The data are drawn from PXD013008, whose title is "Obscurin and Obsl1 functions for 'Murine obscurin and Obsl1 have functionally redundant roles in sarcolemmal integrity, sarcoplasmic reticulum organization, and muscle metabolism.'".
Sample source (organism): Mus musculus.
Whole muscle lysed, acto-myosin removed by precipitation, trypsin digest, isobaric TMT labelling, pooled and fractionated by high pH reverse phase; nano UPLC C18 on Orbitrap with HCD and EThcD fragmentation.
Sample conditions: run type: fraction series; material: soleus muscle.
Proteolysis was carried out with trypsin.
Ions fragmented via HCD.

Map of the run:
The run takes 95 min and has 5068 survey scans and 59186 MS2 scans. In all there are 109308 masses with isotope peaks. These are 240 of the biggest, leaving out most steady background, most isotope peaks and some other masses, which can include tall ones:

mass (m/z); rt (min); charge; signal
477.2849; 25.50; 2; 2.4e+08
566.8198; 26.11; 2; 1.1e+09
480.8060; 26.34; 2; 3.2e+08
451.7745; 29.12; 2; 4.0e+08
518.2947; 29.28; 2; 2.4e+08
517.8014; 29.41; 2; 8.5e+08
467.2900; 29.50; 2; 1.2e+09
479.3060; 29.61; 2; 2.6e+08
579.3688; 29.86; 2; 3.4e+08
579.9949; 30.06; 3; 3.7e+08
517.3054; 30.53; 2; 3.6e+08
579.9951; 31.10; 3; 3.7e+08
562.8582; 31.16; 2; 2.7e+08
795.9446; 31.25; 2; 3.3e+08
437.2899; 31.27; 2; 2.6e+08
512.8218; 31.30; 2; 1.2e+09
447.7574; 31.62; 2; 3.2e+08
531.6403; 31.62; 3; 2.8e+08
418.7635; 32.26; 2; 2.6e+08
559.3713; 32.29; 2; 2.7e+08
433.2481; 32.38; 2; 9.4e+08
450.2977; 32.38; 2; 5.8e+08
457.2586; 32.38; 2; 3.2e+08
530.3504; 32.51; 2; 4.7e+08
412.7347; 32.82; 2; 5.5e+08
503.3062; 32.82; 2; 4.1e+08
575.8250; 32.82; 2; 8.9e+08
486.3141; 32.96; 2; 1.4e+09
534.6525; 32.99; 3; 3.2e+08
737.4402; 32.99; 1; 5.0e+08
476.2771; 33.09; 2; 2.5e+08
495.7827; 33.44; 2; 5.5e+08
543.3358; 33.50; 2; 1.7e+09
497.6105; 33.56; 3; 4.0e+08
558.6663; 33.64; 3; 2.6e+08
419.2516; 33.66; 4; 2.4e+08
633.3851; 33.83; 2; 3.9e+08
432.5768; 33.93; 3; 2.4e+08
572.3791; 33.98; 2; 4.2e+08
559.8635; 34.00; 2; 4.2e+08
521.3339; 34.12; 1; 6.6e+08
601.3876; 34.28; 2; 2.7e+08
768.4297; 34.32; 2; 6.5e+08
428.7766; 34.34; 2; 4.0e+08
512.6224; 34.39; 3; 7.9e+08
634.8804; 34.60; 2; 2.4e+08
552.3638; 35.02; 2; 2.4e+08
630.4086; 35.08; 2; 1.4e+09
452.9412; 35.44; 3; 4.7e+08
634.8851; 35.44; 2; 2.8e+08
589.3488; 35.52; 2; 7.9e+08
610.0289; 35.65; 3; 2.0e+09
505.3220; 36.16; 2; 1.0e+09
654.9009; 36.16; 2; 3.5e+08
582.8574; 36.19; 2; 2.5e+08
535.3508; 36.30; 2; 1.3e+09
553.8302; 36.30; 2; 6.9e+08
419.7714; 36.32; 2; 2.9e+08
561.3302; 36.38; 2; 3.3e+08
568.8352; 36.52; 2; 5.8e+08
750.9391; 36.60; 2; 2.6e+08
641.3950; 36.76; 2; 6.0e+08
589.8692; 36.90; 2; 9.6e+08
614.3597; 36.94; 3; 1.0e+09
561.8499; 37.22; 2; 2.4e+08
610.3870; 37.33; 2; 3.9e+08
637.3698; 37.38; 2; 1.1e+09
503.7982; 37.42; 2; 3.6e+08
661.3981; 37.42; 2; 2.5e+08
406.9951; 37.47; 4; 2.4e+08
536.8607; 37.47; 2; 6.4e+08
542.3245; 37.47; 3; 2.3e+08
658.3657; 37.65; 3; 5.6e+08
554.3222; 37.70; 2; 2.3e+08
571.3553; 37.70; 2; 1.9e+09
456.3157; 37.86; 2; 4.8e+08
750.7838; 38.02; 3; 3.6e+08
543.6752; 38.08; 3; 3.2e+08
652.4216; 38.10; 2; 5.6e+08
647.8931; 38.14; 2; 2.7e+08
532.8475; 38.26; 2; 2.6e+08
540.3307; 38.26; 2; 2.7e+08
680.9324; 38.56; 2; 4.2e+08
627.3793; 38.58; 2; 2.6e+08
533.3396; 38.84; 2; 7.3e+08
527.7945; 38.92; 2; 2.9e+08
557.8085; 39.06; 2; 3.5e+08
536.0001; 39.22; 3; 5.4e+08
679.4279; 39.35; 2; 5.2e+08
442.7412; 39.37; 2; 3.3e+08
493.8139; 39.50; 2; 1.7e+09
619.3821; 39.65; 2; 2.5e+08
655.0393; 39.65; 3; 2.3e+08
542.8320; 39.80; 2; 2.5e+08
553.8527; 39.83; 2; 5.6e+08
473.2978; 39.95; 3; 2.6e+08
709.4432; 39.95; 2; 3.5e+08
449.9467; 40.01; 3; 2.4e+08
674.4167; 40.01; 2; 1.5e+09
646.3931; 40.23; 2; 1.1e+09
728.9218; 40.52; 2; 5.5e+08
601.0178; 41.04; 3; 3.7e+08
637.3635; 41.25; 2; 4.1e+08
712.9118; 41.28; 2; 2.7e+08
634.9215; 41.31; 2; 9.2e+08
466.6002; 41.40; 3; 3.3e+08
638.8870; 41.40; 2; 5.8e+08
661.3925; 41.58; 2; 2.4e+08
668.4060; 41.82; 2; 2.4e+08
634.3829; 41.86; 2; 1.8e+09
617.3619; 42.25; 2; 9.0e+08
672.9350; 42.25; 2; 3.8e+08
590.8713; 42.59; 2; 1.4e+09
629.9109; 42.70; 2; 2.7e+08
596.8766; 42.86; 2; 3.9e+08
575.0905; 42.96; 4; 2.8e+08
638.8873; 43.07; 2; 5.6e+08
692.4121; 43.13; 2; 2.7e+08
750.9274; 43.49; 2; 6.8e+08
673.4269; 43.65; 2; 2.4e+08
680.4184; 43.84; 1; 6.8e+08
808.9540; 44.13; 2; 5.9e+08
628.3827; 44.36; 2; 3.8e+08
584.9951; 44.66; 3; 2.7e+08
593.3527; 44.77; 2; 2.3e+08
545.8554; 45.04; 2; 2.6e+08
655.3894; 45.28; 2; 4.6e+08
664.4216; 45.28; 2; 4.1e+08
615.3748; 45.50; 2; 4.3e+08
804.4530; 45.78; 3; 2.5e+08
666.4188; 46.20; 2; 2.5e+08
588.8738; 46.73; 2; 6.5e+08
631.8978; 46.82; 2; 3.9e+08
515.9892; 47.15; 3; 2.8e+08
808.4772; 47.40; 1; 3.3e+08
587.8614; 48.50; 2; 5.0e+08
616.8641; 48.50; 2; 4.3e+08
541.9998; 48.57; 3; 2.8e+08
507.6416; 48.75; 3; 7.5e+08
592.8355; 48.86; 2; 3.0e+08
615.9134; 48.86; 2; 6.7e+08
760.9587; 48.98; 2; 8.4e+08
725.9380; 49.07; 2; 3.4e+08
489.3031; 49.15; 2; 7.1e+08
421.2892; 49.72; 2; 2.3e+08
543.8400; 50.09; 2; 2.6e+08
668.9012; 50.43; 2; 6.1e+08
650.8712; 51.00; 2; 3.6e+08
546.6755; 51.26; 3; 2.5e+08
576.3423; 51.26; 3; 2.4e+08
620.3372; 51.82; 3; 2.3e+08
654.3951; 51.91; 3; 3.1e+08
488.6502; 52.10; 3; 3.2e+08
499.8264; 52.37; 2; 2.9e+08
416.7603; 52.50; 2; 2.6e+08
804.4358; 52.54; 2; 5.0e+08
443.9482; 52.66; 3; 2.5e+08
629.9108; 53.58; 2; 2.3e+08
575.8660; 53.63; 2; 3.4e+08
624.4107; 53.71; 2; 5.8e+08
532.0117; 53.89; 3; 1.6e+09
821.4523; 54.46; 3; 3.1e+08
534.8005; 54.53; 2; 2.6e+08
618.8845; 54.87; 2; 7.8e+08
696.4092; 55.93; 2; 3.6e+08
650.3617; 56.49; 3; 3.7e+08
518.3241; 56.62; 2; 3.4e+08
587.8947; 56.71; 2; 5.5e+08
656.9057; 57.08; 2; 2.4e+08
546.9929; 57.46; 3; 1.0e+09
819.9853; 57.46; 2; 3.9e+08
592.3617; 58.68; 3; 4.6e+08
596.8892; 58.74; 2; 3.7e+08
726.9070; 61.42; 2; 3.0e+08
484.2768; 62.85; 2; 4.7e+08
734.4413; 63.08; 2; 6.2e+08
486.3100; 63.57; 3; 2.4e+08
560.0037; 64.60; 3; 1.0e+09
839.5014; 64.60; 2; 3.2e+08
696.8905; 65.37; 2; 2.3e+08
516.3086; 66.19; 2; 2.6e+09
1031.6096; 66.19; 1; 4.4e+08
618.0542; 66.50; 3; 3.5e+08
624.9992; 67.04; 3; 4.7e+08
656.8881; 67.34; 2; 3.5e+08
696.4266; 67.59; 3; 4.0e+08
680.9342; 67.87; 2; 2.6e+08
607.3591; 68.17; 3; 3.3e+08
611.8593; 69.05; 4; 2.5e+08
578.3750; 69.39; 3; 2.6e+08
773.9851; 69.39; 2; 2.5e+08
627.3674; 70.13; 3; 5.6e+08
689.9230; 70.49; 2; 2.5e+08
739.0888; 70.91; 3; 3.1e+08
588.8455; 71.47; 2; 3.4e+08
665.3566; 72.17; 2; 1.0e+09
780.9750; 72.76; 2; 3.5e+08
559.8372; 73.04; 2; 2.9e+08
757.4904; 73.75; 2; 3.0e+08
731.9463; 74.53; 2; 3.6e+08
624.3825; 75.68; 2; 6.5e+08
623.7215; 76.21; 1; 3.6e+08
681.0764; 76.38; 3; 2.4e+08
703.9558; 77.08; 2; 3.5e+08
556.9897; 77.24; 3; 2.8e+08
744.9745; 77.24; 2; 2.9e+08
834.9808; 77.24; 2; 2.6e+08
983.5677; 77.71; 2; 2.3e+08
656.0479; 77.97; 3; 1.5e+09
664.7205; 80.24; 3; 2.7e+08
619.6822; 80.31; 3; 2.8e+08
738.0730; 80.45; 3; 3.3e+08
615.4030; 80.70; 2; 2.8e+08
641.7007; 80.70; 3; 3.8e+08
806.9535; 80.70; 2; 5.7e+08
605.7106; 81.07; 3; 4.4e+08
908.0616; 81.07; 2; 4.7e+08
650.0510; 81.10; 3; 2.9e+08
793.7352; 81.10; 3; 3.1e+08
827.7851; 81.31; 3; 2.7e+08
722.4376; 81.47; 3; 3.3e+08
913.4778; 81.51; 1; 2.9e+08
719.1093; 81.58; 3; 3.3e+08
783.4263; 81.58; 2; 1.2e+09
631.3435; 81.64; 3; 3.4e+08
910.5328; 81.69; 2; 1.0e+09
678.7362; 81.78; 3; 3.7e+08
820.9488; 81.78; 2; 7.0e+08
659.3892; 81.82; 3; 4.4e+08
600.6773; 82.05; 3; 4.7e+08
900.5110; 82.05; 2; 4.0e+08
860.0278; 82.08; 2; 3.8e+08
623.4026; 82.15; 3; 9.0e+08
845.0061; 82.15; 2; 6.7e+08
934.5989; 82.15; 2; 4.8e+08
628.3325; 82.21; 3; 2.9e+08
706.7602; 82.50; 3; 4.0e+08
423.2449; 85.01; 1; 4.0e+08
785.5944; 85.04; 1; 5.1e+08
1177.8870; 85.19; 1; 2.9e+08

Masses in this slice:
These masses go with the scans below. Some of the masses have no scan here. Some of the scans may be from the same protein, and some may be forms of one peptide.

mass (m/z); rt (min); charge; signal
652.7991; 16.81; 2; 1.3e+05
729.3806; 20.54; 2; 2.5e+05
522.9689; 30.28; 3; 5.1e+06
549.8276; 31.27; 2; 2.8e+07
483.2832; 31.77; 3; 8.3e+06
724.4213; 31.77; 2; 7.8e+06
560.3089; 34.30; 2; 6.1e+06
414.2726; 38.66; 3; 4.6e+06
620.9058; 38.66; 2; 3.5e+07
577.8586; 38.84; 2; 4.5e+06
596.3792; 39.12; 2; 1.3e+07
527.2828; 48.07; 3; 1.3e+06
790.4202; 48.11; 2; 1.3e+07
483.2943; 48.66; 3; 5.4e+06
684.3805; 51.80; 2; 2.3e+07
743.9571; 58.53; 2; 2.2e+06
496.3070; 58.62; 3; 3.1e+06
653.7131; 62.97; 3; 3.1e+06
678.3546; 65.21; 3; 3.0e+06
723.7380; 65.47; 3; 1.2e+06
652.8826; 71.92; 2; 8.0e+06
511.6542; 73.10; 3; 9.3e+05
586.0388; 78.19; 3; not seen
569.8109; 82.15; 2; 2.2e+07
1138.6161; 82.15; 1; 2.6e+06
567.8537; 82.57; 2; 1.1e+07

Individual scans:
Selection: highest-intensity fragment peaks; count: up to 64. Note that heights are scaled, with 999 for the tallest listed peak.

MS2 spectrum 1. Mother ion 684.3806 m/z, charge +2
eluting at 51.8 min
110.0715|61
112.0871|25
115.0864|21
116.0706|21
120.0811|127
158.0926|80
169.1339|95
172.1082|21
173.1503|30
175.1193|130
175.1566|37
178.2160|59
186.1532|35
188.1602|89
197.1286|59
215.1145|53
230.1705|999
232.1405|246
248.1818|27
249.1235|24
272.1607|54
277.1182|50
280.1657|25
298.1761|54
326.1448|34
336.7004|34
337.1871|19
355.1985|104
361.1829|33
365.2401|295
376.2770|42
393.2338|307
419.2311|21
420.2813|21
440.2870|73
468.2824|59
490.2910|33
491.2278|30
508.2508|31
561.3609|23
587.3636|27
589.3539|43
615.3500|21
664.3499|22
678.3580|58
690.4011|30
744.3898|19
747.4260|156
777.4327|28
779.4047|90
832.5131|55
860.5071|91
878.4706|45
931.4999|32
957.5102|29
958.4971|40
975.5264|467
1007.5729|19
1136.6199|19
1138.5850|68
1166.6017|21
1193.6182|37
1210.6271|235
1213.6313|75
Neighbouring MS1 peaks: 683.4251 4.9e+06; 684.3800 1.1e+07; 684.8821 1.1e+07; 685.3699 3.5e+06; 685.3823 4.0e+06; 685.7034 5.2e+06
Proposed peptide: (tmt)-YPVTGLFEGR (almost certain, 99%)
Annotation: imm(R-NH3) at 112.09; imm(F) at 120.08; y1-NH3 at 158.09; int. PV-CO at 169.13; y1 at 175.12; int. PV at 197.13; y2-NH3 at 215.11; cleaved tag at 230.17; y2 at 232.14; int. FE-CO at 249.12; int. TGL at 272.16; int. FE at 277.12; int. PVT-H2O at 280.17; int. PVT at 298.18; int. PVTG at 355.20; y3 at 361.18; a1 at 365.24; b1 at 393.23; int. TGLF at 419.23; int. PVTGL at 468.28; b2 at 490.29; y4-NH3 at 491.23; y4 at 508.25; a3 at 561.36; b3 at 589.35; int. PVTGLF at 615.35; y6 at 678.36; b4 at 690.40; b5 at 747.43; y7 at 779.40; a6 at 832.51; b6 at 860.51; y8 at 878.47; y9-H2O at 957.51; y9-NH3 at 958.50; y9 at 975.53; b7 at 1007.57; b8 at 1136.62

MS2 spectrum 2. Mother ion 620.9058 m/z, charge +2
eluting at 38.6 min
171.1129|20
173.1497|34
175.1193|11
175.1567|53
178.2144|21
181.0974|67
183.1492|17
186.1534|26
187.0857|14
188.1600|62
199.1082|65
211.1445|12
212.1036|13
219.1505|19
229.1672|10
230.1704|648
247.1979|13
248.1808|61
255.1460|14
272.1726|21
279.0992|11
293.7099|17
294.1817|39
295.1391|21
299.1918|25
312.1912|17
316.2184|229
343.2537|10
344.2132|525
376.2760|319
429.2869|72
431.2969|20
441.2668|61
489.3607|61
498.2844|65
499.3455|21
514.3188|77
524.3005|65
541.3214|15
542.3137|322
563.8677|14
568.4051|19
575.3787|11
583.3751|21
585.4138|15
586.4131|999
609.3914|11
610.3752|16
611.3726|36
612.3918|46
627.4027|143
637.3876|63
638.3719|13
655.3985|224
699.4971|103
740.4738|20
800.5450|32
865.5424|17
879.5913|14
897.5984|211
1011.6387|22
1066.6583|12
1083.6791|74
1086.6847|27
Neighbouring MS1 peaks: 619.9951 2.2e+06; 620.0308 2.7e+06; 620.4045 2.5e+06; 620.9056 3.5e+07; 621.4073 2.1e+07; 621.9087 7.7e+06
Proposed peptide: (tmt)-NPTIPLK(tmt) (almost certain, 99%)
Annotation: int. PT-CO at 171.11; int. PT-H2O at 181.10; int. IP-CO at 183.15; int. PT at 199.11; int. IP at 211.14; cleaved tag at 230.17; int. PTI-H2O at 294.18; int. PTI at 312.19; a1 at 316.22; b1 at 344.21; y1 at 376.28; b2 at 441.27; y2 at 489.36; a3 at 514.32; b3-H2O at 524.30; b3 at 542.31; y3-H2O at 568.41; y3 at 586.41; p-NH3++ at 612.39; a4 at 627.40; b4-H2O at 637.39; b4-NH3 at 638.37; b4 at 655.40; y4 at 699.50; y5 at 800.55; b6 at 865.54; y6-H2O at 879.59; y6 at 897.60

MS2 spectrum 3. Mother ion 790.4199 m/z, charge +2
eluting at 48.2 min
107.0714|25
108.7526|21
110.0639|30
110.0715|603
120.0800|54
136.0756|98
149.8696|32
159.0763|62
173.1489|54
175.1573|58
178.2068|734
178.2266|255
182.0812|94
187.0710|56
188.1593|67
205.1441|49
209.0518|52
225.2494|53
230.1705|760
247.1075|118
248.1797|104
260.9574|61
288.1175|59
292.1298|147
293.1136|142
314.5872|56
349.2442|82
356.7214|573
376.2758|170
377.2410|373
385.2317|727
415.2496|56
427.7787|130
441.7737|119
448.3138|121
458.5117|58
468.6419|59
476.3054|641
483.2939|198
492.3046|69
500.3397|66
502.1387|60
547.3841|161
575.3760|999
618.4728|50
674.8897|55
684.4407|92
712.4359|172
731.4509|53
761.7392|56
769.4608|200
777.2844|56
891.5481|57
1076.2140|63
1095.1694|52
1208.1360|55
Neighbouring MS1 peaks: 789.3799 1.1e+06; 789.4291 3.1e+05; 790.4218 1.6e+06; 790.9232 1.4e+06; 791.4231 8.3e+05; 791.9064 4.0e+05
Proposed peptide: (tmt)-FVVHGLTTGEQY (almost certain, 99%)
Annotation: imm(H) at 110.07; imm(F) at 120.08; imm(Y) at 136.08; int. TG at 159.08; y1 at 182.08; int. GE at 187.07; cleaved tag at 230.17; int. TGE at 288.12; y2-H2O at 292.13; y2-NH3 at 293.11; a1 at 349.24; b1 at 377.24; b6++ at 441.77; a2 at 448.31; b2 at 476.31; b7-H2O++ at 483.29; b7++ at 492.30; a3 at 547.38; b3 at 575.38; a4 at 684.44; b4 at 712.44; b5 at 769.46

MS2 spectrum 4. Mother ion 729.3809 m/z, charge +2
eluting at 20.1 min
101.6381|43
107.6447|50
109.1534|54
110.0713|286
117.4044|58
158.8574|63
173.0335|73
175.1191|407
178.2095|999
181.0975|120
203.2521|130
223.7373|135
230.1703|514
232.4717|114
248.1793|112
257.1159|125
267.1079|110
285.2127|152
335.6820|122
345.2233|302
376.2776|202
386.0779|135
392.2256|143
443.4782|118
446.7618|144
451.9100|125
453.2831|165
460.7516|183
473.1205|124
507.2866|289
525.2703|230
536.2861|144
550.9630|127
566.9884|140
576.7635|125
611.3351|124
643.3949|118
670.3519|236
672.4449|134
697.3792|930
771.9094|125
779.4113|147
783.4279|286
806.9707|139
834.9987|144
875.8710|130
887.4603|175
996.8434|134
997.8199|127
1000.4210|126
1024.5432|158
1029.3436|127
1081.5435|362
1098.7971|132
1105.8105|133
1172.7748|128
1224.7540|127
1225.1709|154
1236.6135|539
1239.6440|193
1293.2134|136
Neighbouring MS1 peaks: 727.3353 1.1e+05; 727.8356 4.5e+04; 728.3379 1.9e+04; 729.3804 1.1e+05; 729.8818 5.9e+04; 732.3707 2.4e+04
Proposed peptide: no confident match

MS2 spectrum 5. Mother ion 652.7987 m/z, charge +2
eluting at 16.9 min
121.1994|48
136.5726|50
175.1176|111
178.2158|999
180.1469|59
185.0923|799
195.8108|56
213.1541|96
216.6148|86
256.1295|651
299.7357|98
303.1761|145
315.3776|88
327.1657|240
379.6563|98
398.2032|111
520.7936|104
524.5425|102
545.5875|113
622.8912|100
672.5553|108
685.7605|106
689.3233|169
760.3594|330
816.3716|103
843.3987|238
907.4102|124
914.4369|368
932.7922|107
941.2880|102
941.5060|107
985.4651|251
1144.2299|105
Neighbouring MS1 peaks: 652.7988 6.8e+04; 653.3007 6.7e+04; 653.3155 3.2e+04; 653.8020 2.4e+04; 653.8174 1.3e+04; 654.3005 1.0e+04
Proposed peptide: (ac)-AAAAAM(ox)AEQEGAR (almost certain, 99%)
Annotation: y1 at 175.12; b2 at 185.09; b3 at 256.13; y3 at 303.18; b4 at 327.17; b5 at 398.20; y6 at 689.32; y7 at 760.36; y8-CH4SO at 843.40; y9-CH4SO at 914.44; y10-CH4SO at 985.47

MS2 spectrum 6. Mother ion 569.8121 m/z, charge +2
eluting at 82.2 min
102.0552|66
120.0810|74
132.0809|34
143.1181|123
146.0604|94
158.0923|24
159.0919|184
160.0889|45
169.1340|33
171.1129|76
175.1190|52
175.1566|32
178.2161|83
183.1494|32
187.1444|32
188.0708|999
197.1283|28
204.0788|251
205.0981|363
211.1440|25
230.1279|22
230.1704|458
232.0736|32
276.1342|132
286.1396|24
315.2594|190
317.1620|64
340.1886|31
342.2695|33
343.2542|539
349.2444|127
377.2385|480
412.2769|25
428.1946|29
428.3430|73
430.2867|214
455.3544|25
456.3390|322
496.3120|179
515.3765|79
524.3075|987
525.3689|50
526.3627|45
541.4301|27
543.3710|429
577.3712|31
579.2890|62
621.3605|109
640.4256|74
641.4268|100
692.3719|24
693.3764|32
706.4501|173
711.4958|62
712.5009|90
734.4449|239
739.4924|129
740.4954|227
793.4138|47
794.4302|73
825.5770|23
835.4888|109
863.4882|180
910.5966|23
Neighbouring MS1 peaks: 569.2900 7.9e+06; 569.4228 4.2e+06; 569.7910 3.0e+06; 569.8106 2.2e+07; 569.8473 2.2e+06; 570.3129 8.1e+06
Proposed peptide: (tmt)-FFPLEAW (almost certain, 99%)
Annotation: imm(E) at 102.06; imm(F) at 120.08; imm(W) at 159.09; y1 at 205.10; cleaved tag at 230.17; y2 at 276.13; int. PLE at 340.19; a1 at 349.24; b1 at 377.24; a2 at 496.31; b2 at 524.31; b3 at 621.36; a4 at 706.45; b4 at 734.44; a5 at 835.49; b5 at 863.49

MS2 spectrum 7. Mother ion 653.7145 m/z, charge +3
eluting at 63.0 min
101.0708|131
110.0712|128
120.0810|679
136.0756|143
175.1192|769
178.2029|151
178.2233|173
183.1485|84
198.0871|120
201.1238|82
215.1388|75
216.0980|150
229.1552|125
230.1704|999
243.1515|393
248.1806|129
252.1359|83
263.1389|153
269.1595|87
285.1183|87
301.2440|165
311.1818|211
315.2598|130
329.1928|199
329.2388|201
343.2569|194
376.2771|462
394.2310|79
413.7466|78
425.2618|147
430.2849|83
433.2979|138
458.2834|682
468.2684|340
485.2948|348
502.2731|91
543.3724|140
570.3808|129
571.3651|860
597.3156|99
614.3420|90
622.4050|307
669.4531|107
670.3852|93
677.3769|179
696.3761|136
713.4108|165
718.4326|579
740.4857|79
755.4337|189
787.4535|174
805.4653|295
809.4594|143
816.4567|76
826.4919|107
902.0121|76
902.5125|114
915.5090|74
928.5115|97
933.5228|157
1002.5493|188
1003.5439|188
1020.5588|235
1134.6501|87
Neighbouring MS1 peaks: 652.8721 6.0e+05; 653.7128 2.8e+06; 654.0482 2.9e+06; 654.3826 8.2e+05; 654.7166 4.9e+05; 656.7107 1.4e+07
Proposed peptide: (tmt)-VEIFSQSLLVEPGRR (almost certain, 99%)
Annotation: imm(Q) at 101.07; imm(F) at 120.08; y1 at 175.12; int. SQ-H2O at 198.09; int. SL at 201.12; int. SQ at 216.10; cleaved tag at 230.17; y4++ at 243.15; a1 at 301.24; int. PGR at 311.18; b1 at 329.24; y7++ at 413.75; a2 at 430.28; b2 at 458.28; y4-NH3 at 468.27; y4 at 485.29; a3 at 543.37; b3 at 571.37; y5-NH3 at 597.32; y5 at 614.34; y6-NH3 at 696.38; y6 at 713.41; b4 at 718.43; b5-H2O at 787.45; b5 at 805.47; y7-NH3 at 809.46; y7 at 826.49; b6-H2O at 915.51; b6 at 933.52; b7-H2O at 1002.55; b7-H2O 13C at 1003.54; b7 at 1020.56

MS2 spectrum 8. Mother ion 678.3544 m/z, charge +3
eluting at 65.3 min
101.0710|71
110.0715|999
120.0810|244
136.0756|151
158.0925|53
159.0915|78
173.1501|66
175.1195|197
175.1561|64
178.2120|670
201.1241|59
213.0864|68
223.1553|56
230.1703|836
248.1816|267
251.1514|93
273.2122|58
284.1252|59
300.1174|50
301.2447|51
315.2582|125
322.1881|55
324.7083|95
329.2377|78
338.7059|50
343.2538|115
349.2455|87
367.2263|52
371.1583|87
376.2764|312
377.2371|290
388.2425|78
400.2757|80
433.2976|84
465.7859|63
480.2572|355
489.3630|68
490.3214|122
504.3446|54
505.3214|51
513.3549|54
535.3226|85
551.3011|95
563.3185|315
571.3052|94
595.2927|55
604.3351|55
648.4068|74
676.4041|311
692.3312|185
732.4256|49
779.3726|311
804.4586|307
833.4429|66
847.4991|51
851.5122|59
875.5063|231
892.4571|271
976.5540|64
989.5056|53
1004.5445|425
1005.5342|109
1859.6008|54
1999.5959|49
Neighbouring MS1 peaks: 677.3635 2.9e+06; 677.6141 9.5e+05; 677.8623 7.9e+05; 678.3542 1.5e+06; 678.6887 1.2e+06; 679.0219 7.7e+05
Proposed peptide: (tmt)-FWLQAEHLSPDASFR (almost certain, 99%)
Annotation: imm(Q) at 101.07; imm(H) at 110.07; imm(F) at 120.08; y1-NH3 at 158.09; imm(W) at 159.09; y1 at 175.12; int. LS at 201.12; int. PD at 213.09; int. HL-CO at 223.16; cleaved tag at 230.17; int. HL at 251.15; int. PDA at 284.13; int. SPD at 300.12; y2 at 322.19; a1 at 349.25; int. SPDA at 371.16; b1 at 377.24; y4 at 480.26; a2 at 535.32; b2 at 563.32; b7++ at 571.31; y5 at 595.29; a3 at 648.41; b3 at 676.40; y6 at 692.33; y7 at 779.37; b4 at 804.46; b5 at 875.51; y8 at 892.46; a6 at 976.55; b6 at 1004.54

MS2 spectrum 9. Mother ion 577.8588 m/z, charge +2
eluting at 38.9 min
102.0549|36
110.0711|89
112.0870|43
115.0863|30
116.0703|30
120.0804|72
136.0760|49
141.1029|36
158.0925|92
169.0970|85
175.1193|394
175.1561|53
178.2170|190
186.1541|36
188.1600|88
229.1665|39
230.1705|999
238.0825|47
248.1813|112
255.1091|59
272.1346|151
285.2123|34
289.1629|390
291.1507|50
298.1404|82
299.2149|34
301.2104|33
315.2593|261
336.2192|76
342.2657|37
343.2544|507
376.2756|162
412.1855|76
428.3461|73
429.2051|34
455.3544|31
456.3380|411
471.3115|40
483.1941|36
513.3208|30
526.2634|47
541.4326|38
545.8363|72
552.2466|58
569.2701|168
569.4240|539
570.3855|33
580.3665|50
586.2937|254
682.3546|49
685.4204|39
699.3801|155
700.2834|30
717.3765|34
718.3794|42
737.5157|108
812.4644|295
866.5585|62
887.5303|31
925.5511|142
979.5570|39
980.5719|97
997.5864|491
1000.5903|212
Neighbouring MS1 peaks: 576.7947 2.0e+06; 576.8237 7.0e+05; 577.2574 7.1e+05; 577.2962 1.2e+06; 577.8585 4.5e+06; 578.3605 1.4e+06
Proposed peptide: (tmt)-IILPAENR (almost certain, 99%)
Annotation: imm(E) at 102.05; imm(R-NH3) at 112.09; int. PA-CO at 141.10; y1-NH3 at 158.09; int. PA at 169.10; y1 at 175.12; cleaved tag at 230.17; y2-NH3 at 272.13; y2 at 289.16; int. PAE at 298.14; a1 at 315.26; b1 at 343.25; int. PAEN at 412.19; a2 at 428.35; b2 at 456.34; a3 at 541.43; y5-NH3 at 569.27; b3 at 569.42; y5 at 586.29; y6-NH3 at 682.35; y6 at 699.38; b5 at 737.52; y7 at 812.46; b6 at 866.56

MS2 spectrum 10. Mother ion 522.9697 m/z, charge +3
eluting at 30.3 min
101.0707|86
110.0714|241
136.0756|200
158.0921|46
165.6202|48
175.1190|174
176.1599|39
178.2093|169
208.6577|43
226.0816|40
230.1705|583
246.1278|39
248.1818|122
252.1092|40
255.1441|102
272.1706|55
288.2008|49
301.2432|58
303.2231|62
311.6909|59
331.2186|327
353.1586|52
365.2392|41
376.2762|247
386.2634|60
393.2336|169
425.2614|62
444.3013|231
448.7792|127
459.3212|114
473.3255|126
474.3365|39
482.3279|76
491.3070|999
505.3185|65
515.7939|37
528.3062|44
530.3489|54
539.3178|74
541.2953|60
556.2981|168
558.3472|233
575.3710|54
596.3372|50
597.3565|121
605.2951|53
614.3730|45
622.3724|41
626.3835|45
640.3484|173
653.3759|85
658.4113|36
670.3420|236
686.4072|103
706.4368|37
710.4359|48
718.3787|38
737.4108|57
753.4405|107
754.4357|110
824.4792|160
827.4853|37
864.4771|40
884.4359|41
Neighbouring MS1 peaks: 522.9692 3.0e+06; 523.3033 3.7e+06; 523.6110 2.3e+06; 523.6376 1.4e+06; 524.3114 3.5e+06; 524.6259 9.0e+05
Proposed peptide: (tmt)-TLNQQLTNHIR (almost certain, 99%)
Annotation: imm(Q) at 101.07; imm(H) at 110.07; y1-NH3 at 158.09; y1 at 175.12; cleaved tag at 230.17; y2 at 288.20; a1 at 303.22; b1 at 331.22; int. TNH at 353.16; y3 at 425.26; b2 at 444.30; a3 at 530.35; b3 at 558.35; y5 at 640.35; a4 at 658.41; b4 at 686.41; y6 at 753.44; y7-NH3 at 864.48

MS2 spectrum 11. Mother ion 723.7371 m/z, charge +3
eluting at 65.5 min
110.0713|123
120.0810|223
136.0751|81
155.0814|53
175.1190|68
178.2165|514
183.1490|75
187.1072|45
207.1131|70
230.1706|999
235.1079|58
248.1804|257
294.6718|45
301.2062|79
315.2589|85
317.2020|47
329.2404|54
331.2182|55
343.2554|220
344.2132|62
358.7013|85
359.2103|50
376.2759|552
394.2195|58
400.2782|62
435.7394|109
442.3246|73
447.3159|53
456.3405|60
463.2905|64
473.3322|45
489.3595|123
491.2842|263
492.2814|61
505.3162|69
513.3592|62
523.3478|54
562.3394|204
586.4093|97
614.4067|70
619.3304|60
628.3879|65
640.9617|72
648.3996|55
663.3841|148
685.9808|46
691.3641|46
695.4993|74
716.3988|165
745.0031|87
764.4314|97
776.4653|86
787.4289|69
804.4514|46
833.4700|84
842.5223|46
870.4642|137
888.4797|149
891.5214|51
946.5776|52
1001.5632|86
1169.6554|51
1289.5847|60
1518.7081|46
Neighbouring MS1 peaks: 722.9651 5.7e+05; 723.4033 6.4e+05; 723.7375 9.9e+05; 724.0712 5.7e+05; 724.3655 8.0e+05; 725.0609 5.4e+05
Proposed peptide: (tmt)-NFPQATLVSFATTGEK(tmt) (almost certain, 99%)
Annotation: imm(F) at 120.08; cleaved tag at 230.17; b1 at 344.21; y1 at 376.28; a2 at 463.29; b2 at 491.28; y2 at 505.32; y3 at 562.34; y4 at 663.38; b4 at 716.40; y5 at 764.43; b5 at 787.43; b6-H2O at 870.46; b6 at 888.48; b7 at 1001.56; b9-H2O at 1169.66

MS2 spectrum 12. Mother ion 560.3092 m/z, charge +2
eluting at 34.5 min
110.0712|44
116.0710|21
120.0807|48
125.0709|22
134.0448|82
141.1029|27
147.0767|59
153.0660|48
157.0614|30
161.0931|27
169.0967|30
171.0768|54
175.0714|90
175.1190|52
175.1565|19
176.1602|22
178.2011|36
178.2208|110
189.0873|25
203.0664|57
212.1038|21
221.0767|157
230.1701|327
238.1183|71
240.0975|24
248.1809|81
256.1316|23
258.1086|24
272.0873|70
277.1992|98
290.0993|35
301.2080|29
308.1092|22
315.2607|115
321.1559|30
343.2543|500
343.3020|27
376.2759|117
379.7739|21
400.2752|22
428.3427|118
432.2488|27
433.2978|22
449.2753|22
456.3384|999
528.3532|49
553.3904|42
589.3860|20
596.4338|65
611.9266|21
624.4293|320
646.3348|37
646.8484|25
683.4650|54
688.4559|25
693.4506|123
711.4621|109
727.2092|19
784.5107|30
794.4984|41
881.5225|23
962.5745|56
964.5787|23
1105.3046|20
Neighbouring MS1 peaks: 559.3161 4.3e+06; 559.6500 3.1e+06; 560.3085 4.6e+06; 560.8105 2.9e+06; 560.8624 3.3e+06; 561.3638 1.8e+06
Proposed peptide: (tmt)-LIPASTSSD (almost certain, 99%)
Annotation: y1 at 134.04; int. PA-CO at 141.10; int. SS-CO at 147.08; int. SS-H2O at 157.06; int. ST-CO at 161.09; int. PA at 169.10; int. ST-H2O at 171.08; int. SS at 175.07; int. ST at 189.09; y2-H2O at 203.07; y2 at 221.08; cleaved tag at 230.17; int. PAS-H2O at 238.12; int. PAS at 256.13; y3-H2O at 290.10; y3 at 308.11; a1 at 315.26; b1 at 343.25; a2 at 428.34; b2 at 456.34; b3 at 553.39; a4 at 596.43; b4 at 624.43; a5 at 683.47; b5-H2O at 693.45; b5 at 711.46; b6-H2O at 794.50; b7-H2O at 881.52

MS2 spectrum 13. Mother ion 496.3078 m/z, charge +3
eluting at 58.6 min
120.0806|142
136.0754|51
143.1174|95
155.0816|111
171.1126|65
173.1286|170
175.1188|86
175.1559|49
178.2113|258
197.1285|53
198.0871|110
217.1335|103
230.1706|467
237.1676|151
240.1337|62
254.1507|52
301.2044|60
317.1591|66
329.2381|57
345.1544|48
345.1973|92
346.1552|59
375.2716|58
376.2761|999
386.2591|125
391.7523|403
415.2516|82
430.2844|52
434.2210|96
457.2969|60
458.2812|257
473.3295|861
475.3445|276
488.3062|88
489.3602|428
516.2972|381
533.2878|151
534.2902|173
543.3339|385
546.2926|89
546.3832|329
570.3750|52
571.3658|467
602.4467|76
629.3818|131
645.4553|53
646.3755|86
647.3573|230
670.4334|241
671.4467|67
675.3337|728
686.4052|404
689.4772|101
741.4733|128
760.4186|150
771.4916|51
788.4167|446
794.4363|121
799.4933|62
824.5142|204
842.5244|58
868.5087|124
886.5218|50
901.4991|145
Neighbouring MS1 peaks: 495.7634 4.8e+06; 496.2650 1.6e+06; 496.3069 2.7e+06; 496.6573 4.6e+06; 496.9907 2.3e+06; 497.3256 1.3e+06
Proposed peptide: (tmt)-GVC(cam)ELLIPK(tmt) (almost certain, 99%)
Annotation: cleaved tag at 230.17; y2++ at 237.17; y1 at 376.28; b2 at 386.26; y2 at 473.33; b3 at 546.29; b4 at 675.33; a5 at 760.42; b5 at 788.42; b6 at 901.50
Probable co-eluting peptide: (tmt)-ANTIGISLIK(tmt), 3+, precursor 496.66. Ions: b2 at 415.25; y2 at 489.36; b3 at 516.30; y3 at 602.45; b4 at 629.38; b5 at 686.41; y4 at 689.48; b7 at 886.52

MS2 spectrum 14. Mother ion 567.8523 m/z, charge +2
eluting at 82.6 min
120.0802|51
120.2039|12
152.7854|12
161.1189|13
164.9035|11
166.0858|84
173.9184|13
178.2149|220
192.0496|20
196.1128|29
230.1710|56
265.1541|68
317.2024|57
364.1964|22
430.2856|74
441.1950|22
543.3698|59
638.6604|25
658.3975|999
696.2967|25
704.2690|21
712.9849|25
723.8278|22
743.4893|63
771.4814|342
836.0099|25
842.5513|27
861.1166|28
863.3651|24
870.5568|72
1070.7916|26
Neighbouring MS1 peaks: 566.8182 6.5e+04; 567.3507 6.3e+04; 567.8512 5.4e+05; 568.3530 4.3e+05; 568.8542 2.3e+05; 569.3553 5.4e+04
Proposed peptide: unidentified

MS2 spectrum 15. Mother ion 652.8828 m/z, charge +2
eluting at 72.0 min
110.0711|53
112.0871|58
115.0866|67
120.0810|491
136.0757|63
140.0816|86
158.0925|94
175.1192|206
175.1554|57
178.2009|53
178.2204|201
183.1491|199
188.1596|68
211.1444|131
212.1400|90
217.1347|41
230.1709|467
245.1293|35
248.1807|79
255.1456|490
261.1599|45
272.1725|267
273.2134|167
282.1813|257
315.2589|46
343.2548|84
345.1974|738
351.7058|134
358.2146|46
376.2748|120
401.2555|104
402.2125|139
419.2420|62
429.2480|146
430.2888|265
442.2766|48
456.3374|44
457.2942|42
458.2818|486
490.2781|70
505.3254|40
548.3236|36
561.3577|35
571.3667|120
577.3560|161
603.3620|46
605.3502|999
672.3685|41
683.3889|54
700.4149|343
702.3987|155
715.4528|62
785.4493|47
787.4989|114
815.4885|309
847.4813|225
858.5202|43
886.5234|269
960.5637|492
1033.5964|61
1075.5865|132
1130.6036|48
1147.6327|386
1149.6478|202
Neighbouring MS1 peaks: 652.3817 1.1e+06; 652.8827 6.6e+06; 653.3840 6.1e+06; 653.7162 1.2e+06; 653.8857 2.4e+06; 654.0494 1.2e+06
Proposed peptide: (tmt)-DIFPIAFPR (almost certain, 99%)
Annotation: imm(R-NH3) at 112.09; imm(F) at 120.08; y1-NH3 at 158.09; y1 at 175.12; int. PI-CO at 183.15; int. PI at 211.14; int. FP-CO at 217.13; cleaved tag at 230.17; int. FP at 245.13; y2-NH3 at 255.15; int. IF at 261.16; y2 at 272.17; int. PIA at 282.18; b1 at 345.20; int. IFP at 358.21; y3-NH3 at 402.21; y3 at 419.24; int. FPIA at 429.25; a2 at 430.29; b2 at 458.28; y4 at 490.28; a3 at 577.36; y5 at 603.36; b3 at 605.35; y6-NH3 at 683.39; y6 at 700.41; b4 at 702.40; b5 at 815.49; y7 at 847.48; b6 at 886.52; y8 at 960.56; b7 at 1033.60

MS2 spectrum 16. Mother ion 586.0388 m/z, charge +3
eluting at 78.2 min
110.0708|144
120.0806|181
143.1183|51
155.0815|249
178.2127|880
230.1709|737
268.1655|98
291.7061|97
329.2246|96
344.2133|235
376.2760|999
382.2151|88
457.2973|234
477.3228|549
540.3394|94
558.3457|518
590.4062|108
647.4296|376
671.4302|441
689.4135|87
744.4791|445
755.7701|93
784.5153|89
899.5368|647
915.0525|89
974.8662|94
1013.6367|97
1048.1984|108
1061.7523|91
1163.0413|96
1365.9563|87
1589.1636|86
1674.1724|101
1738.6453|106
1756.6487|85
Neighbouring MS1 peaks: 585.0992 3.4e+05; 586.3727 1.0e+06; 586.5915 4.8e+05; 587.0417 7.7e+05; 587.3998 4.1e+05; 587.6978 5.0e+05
Proposed peptide: (tmt)-NLTLIDLPGITK(tmt) (almost certain, 99%)
Annotation: int. PG at 155.08; cleaved tag at 230.17; int. LPG at 268.17; b1 at 344.21; y1 at 376.28; b2 at 457.30; y2 at 477.32; b3-H2O at 540.34; b3 at 558.35; y3 at 590.41; y4 at 647.43; b4 at 671.43; y5 at 744.48; b5 at 784.52; b6 at 899.54

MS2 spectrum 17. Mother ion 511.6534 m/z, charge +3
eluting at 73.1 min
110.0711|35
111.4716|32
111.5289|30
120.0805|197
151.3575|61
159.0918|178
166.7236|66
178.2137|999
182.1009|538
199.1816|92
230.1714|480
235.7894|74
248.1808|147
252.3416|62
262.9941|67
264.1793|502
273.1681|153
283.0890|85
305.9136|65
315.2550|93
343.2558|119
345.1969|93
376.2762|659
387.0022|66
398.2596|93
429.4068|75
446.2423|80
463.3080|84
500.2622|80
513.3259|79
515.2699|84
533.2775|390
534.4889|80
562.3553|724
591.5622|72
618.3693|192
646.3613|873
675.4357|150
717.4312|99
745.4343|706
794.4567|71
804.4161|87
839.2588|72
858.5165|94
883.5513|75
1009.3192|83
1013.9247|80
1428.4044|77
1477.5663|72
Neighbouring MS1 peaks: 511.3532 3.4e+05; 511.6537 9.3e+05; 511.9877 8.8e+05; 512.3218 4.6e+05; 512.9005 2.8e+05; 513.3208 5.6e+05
Proposed peptide: (tmt)-DTSLVILWK(tmt) (almost certain, 99%)
Annotation: imm(W) at 159.09; cleaved tag at 230.17; y2-NH3++ at 273.17; b1 at 345.20; y1 at 376.28; b2 at 446.24; b3-H2O at 515.27; b3 at 533.28; y2 at 562.36; a4 at 618.37; b4 at 646.36; y3 at 675.44; a5 at 717.43; b5 at 745.43; b6 at 858.52

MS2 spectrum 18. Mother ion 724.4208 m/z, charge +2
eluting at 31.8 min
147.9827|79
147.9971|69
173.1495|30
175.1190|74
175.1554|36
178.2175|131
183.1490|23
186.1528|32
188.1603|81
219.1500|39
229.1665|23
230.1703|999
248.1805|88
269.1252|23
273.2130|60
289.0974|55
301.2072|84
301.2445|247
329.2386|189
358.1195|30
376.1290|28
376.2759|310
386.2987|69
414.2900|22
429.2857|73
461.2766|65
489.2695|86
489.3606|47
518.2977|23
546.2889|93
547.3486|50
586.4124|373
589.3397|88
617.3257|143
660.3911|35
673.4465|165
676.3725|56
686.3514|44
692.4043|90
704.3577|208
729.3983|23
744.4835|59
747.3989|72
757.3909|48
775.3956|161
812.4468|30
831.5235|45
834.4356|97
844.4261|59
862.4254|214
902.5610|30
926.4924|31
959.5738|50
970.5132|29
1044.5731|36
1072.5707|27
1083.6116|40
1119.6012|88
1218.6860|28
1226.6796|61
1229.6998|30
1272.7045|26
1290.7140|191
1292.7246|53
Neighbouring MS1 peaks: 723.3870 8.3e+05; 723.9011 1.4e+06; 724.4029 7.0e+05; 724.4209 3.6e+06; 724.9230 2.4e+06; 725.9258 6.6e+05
Proposed peptide: (tmt)-VC(cam)GASASPLK(tmt) (almost certain, 99%)
Annotation: cleaved tag at 230.17; int. C(cam)GA at 289.10; a1 at 301.24; b1 at 329.24; int. C(cam)GAS at 376.13; y1 at 376.28; a2 at 461.28; b2 at 489.27; y2 at 489.36; a3 at 518.30; b3 at 546.29; y3 at 586.41; b4 at 617.33; y4 at 673.45; b5-H2O at 686.35; b5 at 704.36; y5 at 744.48; a6 at 747.40; b6-H2O at 757.39; b6 at 775.40; y6 at 831.52; a7 at 834.44; b7-H2O at 844.43; b7 at 862.43; y7 at 902.56; y8 at 959.57; a9 at 1044.57; b9 at 1072.57; y9 at 1119.60

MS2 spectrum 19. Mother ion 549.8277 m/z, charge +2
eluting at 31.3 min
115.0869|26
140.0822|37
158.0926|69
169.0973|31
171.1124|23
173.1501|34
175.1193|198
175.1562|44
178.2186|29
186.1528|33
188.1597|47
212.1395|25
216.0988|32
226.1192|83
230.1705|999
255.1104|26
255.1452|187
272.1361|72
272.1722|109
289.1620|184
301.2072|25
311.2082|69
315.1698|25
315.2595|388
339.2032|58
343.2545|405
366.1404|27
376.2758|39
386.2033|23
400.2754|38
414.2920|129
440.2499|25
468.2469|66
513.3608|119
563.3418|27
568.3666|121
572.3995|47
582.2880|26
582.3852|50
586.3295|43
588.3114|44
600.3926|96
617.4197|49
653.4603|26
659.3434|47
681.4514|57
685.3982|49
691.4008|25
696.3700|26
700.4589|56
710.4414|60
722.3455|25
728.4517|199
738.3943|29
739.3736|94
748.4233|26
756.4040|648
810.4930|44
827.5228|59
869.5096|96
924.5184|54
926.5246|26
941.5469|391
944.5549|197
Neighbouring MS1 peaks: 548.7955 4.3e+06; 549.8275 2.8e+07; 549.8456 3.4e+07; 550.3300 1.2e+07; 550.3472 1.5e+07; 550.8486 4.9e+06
Proposed peptide: (tmt)-IPAGLENR (almost certain, 99%)
Annotation: y1-NH3 at 158.09; y1 at 175.12; int. PAG at 226.12; cleaved tag at 230.17; y2-NH3 at 272.14; y2 at 289.16; a1 at 315.26; int. PAGL at 339.20; b1 at 343.25; int. PAGLE at 468.25; b4 at 568.37; int. PAGLEN at 582.29; y5 at 588.31; a5 at 653.46; y6 at 659.34; b5 at 681.45; y7-H2O at 738.39; y7-NH3 at 739.37; y7 at 756.40; b6 at 810.49
Probable co-eluting peptide: (tmt)-LAVSQVPR, 2+, precursor 549.85. Ions: y2 at 272.17; b2 at 414.29; b3 at 513.36; y5 at 586.33; b4 at 600.39; y6 at 685.40; b5 at 728.45; b6 at 827.52

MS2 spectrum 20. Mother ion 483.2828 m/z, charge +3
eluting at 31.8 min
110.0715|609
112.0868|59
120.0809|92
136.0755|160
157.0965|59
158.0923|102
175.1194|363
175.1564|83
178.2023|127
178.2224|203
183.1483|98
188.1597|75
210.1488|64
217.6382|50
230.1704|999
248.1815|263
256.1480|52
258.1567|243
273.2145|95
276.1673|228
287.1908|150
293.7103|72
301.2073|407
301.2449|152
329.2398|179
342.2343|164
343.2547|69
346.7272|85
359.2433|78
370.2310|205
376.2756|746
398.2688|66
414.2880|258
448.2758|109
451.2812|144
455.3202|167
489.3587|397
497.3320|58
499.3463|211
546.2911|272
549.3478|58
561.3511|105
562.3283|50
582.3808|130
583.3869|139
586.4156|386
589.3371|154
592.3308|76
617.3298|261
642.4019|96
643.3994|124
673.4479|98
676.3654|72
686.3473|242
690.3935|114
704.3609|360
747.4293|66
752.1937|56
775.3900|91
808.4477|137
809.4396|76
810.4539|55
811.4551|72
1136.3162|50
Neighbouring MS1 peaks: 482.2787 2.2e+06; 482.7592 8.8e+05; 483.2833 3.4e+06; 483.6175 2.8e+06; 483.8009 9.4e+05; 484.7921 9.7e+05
Same neutral mass as scan 18, at another charge and at about the same time. Recurring here: scan 18's b3, b4, b5, b6, y1, y2, y3 and y4.
Proposed peptide: (tmt)-VC(cam)GASASPLK(tmt) (almost certain, 99%)
Annotation: cleaved tag at 230.17; y3++ at 293.71; a1 at 301.24; b1 at 329.24; y1 at 376.28; y2 at 489.36; b3 at 546.29; y3 at 586.42; a4 at 589.34; b4 at 617.33; y4 at 673.45; a5 at 676.37; b5-H2O at 686.35; b5 at 704.36; b6 at 775.39

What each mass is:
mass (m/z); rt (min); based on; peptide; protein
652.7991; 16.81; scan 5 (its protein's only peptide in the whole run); (ac)-AAAAAM(ox)AEQEGAR; Get4 (rests on one peptide)
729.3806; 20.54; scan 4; unknown; -
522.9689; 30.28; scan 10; (tmt)-TLNQQLTNHIR; Dnm2
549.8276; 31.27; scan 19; (tmt)-IPAGLENR; Ddt
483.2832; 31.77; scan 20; (tmt)-VC(cam)GASASPLK(tmt); Myom2
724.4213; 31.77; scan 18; (tmt)-VC(cam)GASASPLK(tmt); Myom2
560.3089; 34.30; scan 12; (tmt)-LIPASTSSD; Myom2
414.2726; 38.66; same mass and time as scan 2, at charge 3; (tmt)-NPTIPLK(tmt); Myom2
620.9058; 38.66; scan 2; (tmt)-NPTIPLK(tmt); Myom2
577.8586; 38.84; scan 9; (tmt)-IILPAENR; Lonp1
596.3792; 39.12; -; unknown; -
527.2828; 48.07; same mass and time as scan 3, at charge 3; (tmt)-FVVHGLTTGEQY; Myom2
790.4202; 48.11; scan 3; (tmt)-FVVHGLTTGEQY; Myom2
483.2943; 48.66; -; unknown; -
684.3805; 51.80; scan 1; (tmt)-YPVTGLFEGR; Myom2
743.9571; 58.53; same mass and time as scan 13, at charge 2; (tmt)-GVC(cam)ELLIPK(tmt); Myom2
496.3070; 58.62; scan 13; (tmt)-GVC(cam)ELLIPK(tmt); Myom2
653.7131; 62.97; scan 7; (tmt)-VEIFSQSLLVEPGRR; Mapt
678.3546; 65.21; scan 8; (tmt)-FWLQAEHLSPDASFR; Myom2
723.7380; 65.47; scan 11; (tmt)-NFPQATLVSFATTGEK(tmt); Emc1
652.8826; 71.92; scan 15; (tmt)-DIFPIAFPR; Lonp1
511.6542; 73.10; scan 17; (tmt)-DTSLVILWK(tmt); Myom2
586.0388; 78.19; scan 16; (tmt)-NLTLIDLPGITK(tmt); Dnm2 (or a close relative)
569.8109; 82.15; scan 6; (tmt)-FFPLEAW; Ddt
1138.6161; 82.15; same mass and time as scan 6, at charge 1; (tmt)-FFPLEAW; Ddt
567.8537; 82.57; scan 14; unknown; -

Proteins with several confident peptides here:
- Scans 1, 2, 3, 8, 12, 13, 17, 18 and 20: 8 peptides of Myomesin 2 (Myom2, Q14BI5). These scans cover residues 442-451, 669-680, 826-834, 1013-1019, 1034-1048, 1181-1189, 1230-1239 and 1455-1463 of its 1463 residues.
- Scans 6 and 19: 2 peptides of D-dopachrome decarboxylase (Ddt, O35215). These scans cover residues 15-22 and 100-106 of its 118 residues.
- Scans 9 and 15: 2 peptides of Lon protease homolog, mitochondrial (Lonp1, Q8CGK3). These scans cover residues 899-906 and 930-938 of its 949 residues.
- Scans 10 and 16: 2 peptides of Dynamin-2 (Dnm2, P39054). These scans cover residues 131-142 and 280-290 of its 870 residues. 1 of the peptides could also come from a close relative.